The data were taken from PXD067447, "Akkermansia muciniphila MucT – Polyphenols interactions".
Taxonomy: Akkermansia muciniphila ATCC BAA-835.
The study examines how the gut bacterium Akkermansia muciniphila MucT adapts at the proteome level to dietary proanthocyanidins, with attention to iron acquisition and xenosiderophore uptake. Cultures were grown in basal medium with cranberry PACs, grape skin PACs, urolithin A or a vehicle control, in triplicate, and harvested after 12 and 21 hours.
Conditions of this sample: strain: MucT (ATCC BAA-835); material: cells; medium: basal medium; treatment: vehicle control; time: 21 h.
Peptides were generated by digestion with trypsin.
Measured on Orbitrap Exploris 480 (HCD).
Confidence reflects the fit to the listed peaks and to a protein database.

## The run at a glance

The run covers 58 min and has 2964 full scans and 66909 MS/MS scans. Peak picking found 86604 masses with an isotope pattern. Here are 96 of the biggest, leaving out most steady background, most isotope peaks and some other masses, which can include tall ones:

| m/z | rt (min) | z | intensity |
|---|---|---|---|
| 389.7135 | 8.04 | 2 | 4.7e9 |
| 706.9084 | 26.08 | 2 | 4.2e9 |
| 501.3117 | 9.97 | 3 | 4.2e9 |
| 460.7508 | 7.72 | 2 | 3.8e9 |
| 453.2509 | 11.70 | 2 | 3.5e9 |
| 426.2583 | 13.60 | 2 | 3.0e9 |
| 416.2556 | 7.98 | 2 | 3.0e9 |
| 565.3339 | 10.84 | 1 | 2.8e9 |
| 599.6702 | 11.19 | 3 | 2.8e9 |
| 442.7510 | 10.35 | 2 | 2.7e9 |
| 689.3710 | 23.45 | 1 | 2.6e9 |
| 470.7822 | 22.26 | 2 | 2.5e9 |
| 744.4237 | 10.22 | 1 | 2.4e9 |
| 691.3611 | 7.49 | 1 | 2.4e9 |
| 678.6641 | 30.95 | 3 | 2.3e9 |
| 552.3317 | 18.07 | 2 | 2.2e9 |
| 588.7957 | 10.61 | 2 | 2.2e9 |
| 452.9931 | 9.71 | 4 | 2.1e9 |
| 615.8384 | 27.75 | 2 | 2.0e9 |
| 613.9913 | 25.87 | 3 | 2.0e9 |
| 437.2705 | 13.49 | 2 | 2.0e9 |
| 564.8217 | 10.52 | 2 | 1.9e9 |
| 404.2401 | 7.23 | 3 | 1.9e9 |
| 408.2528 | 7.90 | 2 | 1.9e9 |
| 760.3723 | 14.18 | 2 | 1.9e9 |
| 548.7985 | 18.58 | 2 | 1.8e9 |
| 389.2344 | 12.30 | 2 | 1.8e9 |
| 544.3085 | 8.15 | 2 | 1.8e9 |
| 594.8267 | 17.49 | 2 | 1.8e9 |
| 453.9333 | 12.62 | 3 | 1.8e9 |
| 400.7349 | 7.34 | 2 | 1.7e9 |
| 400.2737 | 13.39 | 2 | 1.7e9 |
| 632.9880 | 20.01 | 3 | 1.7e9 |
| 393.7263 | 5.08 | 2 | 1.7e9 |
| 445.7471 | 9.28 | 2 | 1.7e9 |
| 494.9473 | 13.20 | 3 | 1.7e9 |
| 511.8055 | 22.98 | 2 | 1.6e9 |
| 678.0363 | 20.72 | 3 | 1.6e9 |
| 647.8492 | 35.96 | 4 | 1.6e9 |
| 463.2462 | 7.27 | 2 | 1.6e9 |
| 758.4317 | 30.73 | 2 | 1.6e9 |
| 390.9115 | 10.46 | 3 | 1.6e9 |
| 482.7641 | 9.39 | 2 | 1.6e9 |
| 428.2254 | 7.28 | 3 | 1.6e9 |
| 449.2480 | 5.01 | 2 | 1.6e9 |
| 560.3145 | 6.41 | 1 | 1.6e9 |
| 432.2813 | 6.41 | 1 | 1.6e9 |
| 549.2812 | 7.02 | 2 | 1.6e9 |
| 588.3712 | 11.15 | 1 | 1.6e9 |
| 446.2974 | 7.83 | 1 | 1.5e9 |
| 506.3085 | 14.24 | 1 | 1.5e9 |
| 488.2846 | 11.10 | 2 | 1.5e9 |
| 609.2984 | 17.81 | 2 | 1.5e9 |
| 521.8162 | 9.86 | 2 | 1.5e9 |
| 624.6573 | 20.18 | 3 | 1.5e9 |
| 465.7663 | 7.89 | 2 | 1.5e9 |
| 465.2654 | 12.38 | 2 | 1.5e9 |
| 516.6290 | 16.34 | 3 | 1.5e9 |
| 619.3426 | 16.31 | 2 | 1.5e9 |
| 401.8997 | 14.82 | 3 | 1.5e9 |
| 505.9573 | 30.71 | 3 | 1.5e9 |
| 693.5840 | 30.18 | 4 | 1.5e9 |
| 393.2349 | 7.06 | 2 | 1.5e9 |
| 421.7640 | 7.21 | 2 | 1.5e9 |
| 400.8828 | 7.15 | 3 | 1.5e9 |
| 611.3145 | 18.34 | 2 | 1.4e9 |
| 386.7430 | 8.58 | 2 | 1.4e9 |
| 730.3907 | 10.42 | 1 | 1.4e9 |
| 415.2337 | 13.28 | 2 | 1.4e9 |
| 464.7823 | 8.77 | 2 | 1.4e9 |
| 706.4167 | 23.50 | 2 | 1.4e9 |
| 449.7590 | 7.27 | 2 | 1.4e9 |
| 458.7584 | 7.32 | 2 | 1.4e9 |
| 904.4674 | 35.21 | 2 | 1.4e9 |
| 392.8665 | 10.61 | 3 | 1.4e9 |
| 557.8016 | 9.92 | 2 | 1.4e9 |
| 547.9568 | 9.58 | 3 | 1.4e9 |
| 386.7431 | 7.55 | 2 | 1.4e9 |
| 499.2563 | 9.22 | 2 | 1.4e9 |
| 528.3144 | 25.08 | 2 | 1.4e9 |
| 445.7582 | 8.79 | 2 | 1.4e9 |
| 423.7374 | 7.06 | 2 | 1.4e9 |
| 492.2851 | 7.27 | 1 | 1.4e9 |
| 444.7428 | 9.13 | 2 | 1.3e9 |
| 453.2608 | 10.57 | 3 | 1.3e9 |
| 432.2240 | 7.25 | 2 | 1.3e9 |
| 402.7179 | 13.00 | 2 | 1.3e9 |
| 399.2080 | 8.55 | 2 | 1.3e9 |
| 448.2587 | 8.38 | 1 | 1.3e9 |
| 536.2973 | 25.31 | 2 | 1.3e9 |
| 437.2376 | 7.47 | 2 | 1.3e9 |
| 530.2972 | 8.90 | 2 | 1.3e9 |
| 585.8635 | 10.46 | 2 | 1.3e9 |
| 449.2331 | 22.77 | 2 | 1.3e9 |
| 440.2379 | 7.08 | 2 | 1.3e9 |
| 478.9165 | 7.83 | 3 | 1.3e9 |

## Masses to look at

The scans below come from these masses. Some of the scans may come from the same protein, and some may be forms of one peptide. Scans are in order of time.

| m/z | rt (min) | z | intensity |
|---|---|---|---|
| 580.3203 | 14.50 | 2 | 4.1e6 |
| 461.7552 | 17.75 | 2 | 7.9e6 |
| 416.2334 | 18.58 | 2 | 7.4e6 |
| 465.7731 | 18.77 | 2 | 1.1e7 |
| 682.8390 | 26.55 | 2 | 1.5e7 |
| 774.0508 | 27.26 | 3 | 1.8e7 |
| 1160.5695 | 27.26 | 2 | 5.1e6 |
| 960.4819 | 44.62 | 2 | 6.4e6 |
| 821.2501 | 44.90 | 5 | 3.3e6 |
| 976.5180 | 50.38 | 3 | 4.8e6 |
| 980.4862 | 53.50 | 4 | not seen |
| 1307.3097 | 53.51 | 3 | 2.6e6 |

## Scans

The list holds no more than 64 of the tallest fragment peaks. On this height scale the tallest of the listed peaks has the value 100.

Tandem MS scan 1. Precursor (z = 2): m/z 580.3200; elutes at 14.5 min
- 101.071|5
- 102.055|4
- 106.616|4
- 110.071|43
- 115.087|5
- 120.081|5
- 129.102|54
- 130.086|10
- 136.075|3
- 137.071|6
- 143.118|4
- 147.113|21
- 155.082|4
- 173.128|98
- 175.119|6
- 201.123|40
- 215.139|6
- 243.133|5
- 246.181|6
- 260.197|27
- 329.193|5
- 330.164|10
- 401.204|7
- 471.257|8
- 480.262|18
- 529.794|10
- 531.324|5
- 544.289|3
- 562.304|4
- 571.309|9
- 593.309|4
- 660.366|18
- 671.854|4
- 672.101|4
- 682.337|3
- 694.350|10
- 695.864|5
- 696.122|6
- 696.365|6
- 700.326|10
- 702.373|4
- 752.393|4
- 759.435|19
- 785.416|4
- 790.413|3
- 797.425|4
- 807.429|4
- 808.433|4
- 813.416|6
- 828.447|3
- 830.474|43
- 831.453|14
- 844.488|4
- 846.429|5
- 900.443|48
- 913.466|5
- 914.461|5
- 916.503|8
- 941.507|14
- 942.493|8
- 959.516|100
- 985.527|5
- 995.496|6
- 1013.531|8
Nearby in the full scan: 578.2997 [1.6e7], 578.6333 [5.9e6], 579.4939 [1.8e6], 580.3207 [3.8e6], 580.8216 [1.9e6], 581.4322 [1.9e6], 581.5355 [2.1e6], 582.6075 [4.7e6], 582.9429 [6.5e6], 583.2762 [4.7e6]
Candidate: TVEAVERDLK - 0.99
From: Endonuclease III (nth, B2UP17)
Peak labels:
102.055  E immonium
129.102  y1-18
130.086  y1-17
147.113  y1
173.128  a2
201.123  b2
260.197  y2
330.164  b3
401.204  b4
471.257  y8-18^2+
480.262  y8^2+
529.794  y9^2+
531.324  y4
571.309  prec-18^2+
660.366  y5
759.435  y6
785.416  b7
830.474  y7
900.443  b8
941.507  y8-18
942.493  y8-17
959.516  y8
985.527  a9
1013.531  b9

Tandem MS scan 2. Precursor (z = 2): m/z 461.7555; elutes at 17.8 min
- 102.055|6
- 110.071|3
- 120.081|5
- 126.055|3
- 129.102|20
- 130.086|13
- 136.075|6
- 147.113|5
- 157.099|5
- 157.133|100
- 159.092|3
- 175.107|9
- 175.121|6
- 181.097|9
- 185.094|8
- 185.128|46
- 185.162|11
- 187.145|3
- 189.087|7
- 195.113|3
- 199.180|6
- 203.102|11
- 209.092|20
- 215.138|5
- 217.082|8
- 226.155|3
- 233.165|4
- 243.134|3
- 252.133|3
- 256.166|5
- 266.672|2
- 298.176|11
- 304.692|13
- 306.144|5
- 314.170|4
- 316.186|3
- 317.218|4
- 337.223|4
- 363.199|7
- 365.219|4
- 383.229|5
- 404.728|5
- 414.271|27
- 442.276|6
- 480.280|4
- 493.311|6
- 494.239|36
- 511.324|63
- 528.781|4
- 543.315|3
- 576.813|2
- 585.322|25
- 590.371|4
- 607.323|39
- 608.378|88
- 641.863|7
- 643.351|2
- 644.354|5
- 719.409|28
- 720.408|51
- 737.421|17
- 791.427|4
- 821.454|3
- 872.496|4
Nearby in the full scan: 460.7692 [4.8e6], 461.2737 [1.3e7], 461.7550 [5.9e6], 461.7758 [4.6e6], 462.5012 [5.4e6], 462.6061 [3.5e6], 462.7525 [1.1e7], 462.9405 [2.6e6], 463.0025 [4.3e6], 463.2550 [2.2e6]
Candidate: TTLIMTSR - 0.99
From: VWFA domain-containing protein (Amuc_0136, B2ULT6)
Peak labels:
175.107  a2
175.121  y1
185.094  b2-18
203.102  b2
298.176  b3-18
316.186  b3
363.199  y3
494.239  y4
607.323  y5
643.351  b6-18
720.408  y6
821.454  y7
Looks chimeric with: AIEPPPGIK (2+), giving y1 147.113, b2 185.128, b3 314.170, y3 317.218, y4 414.271, y5 511.324, y6 608.378, y7 737.421

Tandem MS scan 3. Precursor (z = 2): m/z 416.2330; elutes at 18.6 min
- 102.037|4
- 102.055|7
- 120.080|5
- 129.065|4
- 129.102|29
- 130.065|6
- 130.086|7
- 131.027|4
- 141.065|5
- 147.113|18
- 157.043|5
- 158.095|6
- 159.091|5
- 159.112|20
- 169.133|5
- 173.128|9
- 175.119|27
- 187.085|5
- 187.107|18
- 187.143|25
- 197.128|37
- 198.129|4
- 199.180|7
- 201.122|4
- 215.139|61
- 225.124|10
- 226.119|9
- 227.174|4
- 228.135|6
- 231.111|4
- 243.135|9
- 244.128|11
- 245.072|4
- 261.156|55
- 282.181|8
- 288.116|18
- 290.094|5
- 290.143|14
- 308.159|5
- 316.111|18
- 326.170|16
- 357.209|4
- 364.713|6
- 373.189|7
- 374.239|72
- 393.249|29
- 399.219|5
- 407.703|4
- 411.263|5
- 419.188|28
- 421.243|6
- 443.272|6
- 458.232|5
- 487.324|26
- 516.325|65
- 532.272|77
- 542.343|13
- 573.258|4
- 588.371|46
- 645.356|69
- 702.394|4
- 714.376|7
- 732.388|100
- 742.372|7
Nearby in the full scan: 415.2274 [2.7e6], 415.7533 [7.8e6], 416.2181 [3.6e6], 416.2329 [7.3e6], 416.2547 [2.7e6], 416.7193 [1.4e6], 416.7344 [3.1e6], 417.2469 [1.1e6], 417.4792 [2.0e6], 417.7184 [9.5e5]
Candidate: VSILEDR - 0.99
From: VWFA domain-containing protein (Amuc_0136, B2ULT6)
Peak labels:
102.055  E immonium
158.095  y1-17
159.112  a2
175.119  y1
187.107  b2
282.181  b3-18
290.143  y2
419.188  y3
532.272  y4
645.356  y5
714.376  y6-18
732.388  y6

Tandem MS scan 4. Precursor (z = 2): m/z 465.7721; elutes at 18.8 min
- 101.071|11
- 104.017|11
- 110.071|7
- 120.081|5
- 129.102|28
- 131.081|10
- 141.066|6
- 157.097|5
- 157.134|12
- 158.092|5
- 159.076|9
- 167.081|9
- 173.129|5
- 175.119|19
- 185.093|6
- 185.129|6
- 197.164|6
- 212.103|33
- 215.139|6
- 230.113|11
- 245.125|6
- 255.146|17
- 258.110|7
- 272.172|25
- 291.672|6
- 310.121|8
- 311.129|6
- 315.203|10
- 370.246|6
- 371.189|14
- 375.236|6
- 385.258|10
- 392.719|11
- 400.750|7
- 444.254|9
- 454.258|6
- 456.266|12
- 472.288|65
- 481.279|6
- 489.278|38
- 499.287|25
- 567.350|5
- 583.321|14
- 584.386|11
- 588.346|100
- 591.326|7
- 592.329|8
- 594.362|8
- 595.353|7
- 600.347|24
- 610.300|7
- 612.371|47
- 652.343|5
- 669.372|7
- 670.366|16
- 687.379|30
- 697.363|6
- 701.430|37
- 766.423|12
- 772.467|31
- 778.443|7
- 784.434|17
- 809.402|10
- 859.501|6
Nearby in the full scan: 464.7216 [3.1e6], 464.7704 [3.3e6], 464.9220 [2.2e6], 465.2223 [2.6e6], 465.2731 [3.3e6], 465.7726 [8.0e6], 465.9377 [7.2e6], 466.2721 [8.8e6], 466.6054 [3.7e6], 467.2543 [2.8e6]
Candidate: ASAIVNLSR - 0.99
From: Endonuclease III (nth, B2UP17)
Peak labels:
131.081  a2
141.066  b2-18
158.092  y1-17
159.076  b2
175.119  y1
212.103  b3-18
230.113  b3
245.125  y2-17
375.236  y3
489.278  y4
588.346  y5
701.430  y6
772.467  y7
859.501  y8
Looks chimeric with: KLQELPSQSLPR (3+), giving y2 272.172, b3 370.246, y3 385.258, y4 472.288, b4 499.287, y5 600.347, b5 612.371, y6 687.379, y7 784.434

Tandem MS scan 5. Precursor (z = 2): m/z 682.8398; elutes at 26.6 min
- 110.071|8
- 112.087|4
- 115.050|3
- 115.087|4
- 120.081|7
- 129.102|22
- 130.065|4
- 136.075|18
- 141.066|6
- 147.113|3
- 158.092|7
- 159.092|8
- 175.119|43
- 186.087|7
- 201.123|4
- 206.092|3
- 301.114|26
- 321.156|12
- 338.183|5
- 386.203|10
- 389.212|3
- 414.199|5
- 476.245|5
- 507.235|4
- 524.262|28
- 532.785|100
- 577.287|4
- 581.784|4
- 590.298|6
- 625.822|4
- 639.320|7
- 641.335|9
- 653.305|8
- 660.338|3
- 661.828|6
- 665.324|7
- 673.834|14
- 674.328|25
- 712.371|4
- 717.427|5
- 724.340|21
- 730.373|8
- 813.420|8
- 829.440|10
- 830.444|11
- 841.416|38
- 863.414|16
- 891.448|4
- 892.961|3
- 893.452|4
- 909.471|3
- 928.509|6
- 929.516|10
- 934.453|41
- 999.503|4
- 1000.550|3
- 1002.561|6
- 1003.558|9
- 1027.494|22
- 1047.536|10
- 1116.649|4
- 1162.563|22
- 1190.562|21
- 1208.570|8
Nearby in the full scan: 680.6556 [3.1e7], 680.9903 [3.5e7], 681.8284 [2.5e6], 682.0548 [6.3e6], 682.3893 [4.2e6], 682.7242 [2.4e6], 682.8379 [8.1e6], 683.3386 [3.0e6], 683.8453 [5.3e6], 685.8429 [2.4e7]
Candidate: not identified

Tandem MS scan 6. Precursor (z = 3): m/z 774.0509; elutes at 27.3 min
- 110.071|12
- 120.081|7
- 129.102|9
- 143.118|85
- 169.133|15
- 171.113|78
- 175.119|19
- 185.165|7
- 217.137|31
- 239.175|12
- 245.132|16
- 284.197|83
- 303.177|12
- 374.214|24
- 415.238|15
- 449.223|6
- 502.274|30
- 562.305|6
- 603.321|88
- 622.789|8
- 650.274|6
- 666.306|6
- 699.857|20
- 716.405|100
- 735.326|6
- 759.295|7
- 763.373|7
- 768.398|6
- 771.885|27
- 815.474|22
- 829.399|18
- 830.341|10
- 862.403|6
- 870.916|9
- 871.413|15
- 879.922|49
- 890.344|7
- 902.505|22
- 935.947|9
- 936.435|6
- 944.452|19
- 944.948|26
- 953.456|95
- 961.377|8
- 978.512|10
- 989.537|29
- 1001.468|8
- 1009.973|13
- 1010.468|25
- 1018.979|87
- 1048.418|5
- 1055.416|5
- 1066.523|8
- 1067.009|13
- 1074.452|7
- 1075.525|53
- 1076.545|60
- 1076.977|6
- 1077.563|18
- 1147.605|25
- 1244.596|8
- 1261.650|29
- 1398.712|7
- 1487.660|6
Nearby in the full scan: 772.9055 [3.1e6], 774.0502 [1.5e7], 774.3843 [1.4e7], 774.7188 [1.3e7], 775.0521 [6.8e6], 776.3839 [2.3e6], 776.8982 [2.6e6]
Candidate: AVIMFTDGSHNASSSVLTQAQR - 0.99
From: VWFA domain-containing protein (Amuc_0136, B2ULT6)
Peak labels:
110.071  H immonium
120.081  F immonium
143.118  a2
171.113  b2
175.119  y1
217.137  internal IM-28
245.132  internal IM
284.197  b3
303.177  y2
374.214  y3
415.238  b4
502.274  y4
562.305  b5
603.321  y5
622.789  b12^2+
666.306  b13^2+
699.857  y13^2+
716.405  y6
763.373  y15-17^2+
771.885  y15^2+
815.474  y7
829.399  y16^2+
870.916  y17-18^2+
871.413  y17-17^2+
879.922  y17^2+
902.505  y8
944.452  y18-18^2+
944.948  y18-17^2+
953.456  y18^2+
989.537  y9
1009.973  y19-18^2+
1010.468  y19-17^2+
1018.979  y19^2+
1066.523  y20-18^2+
1067.009  y20-17^2+
1075.525  y20^2+
1147.605  y11
1261.650  y12
1398.712  y13
1487.660  b15-18

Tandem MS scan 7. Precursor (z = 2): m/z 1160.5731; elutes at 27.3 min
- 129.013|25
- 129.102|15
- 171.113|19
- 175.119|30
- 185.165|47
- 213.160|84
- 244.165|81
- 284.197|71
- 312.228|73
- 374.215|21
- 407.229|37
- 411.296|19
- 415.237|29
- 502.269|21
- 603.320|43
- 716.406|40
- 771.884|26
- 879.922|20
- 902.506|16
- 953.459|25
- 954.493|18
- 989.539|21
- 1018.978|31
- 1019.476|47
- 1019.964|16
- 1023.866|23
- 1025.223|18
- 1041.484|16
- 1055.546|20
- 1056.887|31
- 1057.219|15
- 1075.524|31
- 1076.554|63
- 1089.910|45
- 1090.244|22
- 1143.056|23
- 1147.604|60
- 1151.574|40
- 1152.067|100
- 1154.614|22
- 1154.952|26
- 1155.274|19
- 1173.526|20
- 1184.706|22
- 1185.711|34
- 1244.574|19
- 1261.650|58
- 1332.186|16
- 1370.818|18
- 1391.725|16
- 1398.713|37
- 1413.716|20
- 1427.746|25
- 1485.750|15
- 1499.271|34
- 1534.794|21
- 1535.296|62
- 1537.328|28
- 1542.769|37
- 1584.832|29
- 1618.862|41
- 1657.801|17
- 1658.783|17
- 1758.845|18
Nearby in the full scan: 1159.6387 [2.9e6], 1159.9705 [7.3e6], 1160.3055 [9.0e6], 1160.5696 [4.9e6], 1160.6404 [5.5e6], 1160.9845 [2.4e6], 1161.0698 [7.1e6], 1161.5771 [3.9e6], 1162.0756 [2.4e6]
Same neutral mass as scan 6, at another charge and at about the same time. Shared peaks include scan 6's y11, y12, y13, y15^2+, y17^2+, y18^2+, y19^2+ and y20^2+.
Candidate: AVIMFTDGSHNASSSVLTQAQR - 0.99
From: VWFA domain-containing protein (Amuc_0136, B2ULT6)
Peak labels:
171.113  b2
175.119  y1
284.197  b3
374.215  y3
415.237  b4
502.269  y4
603.320  y5
716.406  y6
771.884  y15^2+
879.922  y17^2+
902.506  y8
953.459  y18^2+
989.539  y9
1018.978  y19^2+
1019.476  y19^2+ isotope
1041.484  b10-18
1075.524  y20^2+
1147.604  y11
1151.574  prec-18^2+
1152.067  prec-17^2+
1173.526  b11
1244.574  b12
1261.650  y12
1398.713  y13
1485.750  y14
1542.769  y15
1657.801  y16
1758.845  y17
Looks chimeric with: LVVVAGSAGNGKEERPTPMVDGKPGLAGGIVIYPK (3+), giving b2 213.160, y2 244.165, b3 312.228, y3 407.229, b4 411.296, y12 1184.706

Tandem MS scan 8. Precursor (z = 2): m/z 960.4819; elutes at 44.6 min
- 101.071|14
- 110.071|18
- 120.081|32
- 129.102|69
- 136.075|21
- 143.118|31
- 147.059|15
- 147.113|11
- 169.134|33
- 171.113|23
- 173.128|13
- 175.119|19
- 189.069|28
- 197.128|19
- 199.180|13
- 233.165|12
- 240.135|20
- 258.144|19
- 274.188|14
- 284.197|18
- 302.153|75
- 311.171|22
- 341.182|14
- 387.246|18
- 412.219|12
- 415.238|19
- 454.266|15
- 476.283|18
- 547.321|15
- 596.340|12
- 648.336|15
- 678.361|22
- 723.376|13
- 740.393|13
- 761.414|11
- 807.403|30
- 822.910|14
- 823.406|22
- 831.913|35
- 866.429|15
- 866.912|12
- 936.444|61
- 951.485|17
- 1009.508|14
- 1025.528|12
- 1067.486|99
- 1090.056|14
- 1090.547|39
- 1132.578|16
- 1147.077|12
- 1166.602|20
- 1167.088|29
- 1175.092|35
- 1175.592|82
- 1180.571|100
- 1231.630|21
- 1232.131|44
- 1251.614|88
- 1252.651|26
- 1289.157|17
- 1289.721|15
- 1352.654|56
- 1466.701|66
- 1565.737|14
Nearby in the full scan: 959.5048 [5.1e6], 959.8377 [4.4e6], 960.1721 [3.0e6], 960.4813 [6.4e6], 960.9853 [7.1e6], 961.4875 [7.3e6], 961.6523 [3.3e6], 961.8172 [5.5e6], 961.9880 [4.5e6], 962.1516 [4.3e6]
Candidate: IGSPVNTALMEEMASITR - 0.99
From: VWFA domain-containing protein (Amuc_0136, B2ULT6)
Peak labels:
143.118  a2
169.134  internal PV-28
171.113  b2
175.119  y1
197.128  internal PV
240.135  b3-18
258.144  b3
311.171  internal PVN
341.182  internal GSPV
412.219  internal PVNT
454.266  b5
476.283  y4
547.321  y5
596.340  internal PVNTAL
678.361  y6
740.393  b8
807.403  y7
822.910  y15-18^2+
823.406  y15-17^2+
831.913  y15^2+
866.429  y16-18^2+
866.912  y16-17^2+
936.444  y8
951.485  prec-18^2+
1067.486  y9
1180.571  y10
1251.614  y11
1352.654  y12
1466.701  y13

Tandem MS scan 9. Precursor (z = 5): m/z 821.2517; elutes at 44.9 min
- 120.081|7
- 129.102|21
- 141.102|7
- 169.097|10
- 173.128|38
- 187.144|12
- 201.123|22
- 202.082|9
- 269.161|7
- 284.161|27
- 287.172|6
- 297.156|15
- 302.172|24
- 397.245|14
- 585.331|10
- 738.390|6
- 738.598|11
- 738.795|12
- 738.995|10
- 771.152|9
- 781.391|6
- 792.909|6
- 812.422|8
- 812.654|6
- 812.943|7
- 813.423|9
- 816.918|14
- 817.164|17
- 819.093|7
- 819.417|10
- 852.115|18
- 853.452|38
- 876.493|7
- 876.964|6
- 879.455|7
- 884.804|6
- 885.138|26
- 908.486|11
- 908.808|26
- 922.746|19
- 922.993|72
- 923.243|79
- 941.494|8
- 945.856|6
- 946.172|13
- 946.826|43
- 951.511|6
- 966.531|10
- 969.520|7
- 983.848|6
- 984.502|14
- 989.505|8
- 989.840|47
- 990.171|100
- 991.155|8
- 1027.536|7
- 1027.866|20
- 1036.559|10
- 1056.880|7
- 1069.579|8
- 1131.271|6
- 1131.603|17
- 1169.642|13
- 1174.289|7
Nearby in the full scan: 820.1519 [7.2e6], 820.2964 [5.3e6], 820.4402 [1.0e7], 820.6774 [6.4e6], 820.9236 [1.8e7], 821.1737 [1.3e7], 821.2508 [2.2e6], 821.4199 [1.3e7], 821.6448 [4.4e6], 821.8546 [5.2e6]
Candidate: TVTIPAQGEVSDAVLWKIEKEGAETLELKLPVQPQER - 0.60
From: VWFA domain-containing protein (Amuc_0136, B2ULT6), if the peptide is right
Peak labels:
173.128  a2
201.123  b2
284.161  b3-18
297.156  internal PAQ
302.172  b3
397.245  b4-18
738.390  y6-18
853.452  y7
879.455  b9-18
885.138  b25^3+
966.531  y8
1131.271  y30^3+
1131.603  y30^3+ isotope

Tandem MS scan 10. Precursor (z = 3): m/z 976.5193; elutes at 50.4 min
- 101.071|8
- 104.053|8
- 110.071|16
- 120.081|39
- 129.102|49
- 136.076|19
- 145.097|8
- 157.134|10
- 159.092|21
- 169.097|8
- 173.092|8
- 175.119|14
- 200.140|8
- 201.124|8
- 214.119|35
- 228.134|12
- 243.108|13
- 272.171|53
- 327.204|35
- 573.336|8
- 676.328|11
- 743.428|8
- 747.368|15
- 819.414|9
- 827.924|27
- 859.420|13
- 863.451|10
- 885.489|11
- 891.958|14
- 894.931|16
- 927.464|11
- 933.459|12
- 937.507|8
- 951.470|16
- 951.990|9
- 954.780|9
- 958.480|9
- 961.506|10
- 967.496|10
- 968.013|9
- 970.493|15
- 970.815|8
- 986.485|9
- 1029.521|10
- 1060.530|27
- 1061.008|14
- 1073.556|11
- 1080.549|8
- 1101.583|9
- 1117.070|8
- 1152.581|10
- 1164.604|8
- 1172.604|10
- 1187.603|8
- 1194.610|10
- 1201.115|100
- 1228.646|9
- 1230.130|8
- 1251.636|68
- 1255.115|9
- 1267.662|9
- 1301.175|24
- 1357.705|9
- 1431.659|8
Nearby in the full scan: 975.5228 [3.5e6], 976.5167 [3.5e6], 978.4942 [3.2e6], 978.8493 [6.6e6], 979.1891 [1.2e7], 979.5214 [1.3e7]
Candidate: VNLVTPALFALASTPEEMARQDVEAVR - 0.90
From: Endonuclease III (nth, B2UP17)
Peak labels:
101.071  Q immonium
104.053  M immonium
120.081  F immonium
169.097  internal PA
175.119  y1
200.140  internal NL-28
201.124  internal VT
214.119  b2
228.134  internal NL
327.204  b3
573.336  y5
859.420  y15^2+
894.931  y16^2+
951.470  y17^2+
1060.530  y19^2+
1117.070  y20^2+
1152.581  y21^2+
1201.115  y22^2+
1251.636  y23^2+
1301.175  y24^2+
1357.705  y25^2+

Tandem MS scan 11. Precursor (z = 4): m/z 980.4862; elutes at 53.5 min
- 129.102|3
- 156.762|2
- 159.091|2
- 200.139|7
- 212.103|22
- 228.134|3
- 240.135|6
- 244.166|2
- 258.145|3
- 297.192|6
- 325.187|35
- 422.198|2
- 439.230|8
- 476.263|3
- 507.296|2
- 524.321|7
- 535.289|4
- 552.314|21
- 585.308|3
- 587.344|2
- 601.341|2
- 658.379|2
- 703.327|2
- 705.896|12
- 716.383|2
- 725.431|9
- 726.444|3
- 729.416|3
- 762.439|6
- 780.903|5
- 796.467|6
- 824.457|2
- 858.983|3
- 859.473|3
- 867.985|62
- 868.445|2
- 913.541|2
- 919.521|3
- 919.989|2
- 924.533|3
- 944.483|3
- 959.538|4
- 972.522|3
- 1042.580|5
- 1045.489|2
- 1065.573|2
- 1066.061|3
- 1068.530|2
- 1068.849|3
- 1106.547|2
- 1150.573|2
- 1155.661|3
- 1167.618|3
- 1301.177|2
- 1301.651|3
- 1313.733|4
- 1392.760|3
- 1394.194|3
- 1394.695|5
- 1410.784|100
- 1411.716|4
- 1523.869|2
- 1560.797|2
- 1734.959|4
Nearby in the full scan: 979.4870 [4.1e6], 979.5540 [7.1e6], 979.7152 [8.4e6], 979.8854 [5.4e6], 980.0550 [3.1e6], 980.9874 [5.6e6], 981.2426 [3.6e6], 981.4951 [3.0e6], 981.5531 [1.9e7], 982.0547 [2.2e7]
Candidate: GSLLTMLADTEGENEEVWRNLPGFNWYAPVERPK - 0.90
From: VWFA domain-containing protein (Amuc_0136, B2ULT6)
Peak labels:
129.102  y1-18
159.091  W immonium
240.135  b3-18
244.166  y2
258.145  b3
585.308  b6-18
725.431  y6
780.903  y13^2+
796.467  y7
959.538  y8
972.522  y16^2+
1065.573  y17^2+
1068.530  y27^3+
1301.177  y21^2+
1394.194  y23^2+
1394.695  y23^2+ isotope
1560.797  y13

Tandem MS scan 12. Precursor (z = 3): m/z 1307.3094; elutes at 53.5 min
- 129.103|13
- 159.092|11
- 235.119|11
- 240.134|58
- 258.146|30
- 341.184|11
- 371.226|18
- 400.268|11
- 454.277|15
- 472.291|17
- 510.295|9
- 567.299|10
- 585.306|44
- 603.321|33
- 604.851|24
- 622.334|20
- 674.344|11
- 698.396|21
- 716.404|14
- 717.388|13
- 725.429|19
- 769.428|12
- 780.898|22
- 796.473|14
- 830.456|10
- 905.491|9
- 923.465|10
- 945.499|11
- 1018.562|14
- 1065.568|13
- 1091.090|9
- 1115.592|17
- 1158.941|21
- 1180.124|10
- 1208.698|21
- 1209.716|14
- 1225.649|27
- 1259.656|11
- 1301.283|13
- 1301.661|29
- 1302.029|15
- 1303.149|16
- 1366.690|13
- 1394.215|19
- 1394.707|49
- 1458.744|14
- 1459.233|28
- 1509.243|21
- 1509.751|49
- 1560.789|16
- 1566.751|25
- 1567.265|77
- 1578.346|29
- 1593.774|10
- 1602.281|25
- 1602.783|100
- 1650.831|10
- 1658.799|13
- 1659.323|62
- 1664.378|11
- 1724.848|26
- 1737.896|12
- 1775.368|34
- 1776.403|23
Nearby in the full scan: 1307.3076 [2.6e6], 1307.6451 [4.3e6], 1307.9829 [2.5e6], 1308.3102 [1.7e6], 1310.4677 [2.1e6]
Compared with scan 11, this peptide measures about 0.99 Da heavier. Recurring here: that scan's b3, y6, y7, y13 and y13^2+. Shifted by that mass, divided by the ion's charge: that scan's y21^2+ to 1301.661, y23^2+ to 1394.707.
Candidate: GSLLTMLADTEGENEEVWRN(+0.98)LPGFNWYAPVERPK - 0.70; GSLLTMLADTEGEN(+0.98)EEVWRNLPGFNWYAPVERPK - 0.05
From: VWFA domain-containing protein (Amuc_0136, B2ULT6), if the peptide is right
Peak labels (top candidate):
129.103  y1-18
159.092  W immonium
240.134  b3-18
258.146  b3
371.226  b4
400.268  y3
454.277  b5-18
585.306  b6-18
603.321  b6
698.396  b7-18
716.404  b7
725.429  y6
769.428  b8-18
780.898  y13^2+
796.473  y7
1115.592  y18^2+
1180.124  y19^2+
1259.656  y10
1301.283  prec-18^3+
1301.661  y21^2+
1394.707  y23^2+
1459.233  y24^2+
1509.751  y25^2+
1560.789  y13
1567.265  y26^2+
1593.774  y27-18^2+
1602.783  y27^2+
1659.323  y28^2+
1724.848  y29^2+
1775.368  y30^2+

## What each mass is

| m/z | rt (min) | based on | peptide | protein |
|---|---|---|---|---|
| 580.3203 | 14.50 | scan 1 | TVEAVERDLK | nth |
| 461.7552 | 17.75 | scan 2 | TTLIMTSR | VWFA domain-containing protein (B2ULT6) |
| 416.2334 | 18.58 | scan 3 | VSILEDR | VWFA domain-containing protein (B2ULT6) |
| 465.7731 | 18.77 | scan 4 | ASAIVNLSR | nth |
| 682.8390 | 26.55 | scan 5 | unknown | - |
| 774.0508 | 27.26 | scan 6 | AVIMFTDGSHNASSSVLTQAQR | VWFA domain-containing protein (B2ULT6) |
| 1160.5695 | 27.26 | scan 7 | AVIMFTDGSHNASSSVLTQAQR | VWFA domain-containing protein (B2ULT6) |
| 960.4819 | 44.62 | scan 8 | IGSPVNTALMEEMASITR | VWFA domain-containing protein (B2ULT6) |
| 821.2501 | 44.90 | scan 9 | TVTIPAQGEVSDAVLWKIEKEGAETLELKLPVQPQER (uncertain) | VWFA domain-containing protein (B2ULT6), if the peptide is right |
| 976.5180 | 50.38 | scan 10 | VNLVTPALFALASTPEEMARQDVEAVR | nth |
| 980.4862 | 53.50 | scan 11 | GSLLTMLADTEGENEEVWRNLPGFNWYAPVERPK | VWFA domain-containing protein (B2ULT6) |
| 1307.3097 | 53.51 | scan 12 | GSLLTMLADTEGENEEVWRN(+0.98)LPGFNWYAPVERPK (uncertain) | VWFA domain-containing protein (B2ULT6), if the peptide is right |

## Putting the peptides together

- Scans 1, 4 and 10: 3 peptides of Endonuclease III (nth, B2UP17). These scans cover residues 48-74, 87-95 and 156-165 of its 212 residues.
- Scans 2, 3, 6, 7, 8 and 11: 5 peptides of VWFA domain-containing protein (Amuc_0136, B2ULT6). These scans cover residues 73-79, 159-180, 235-242, 449-482 and 657-674 of its 732 residues. Scans 9 and 12 may belong here too.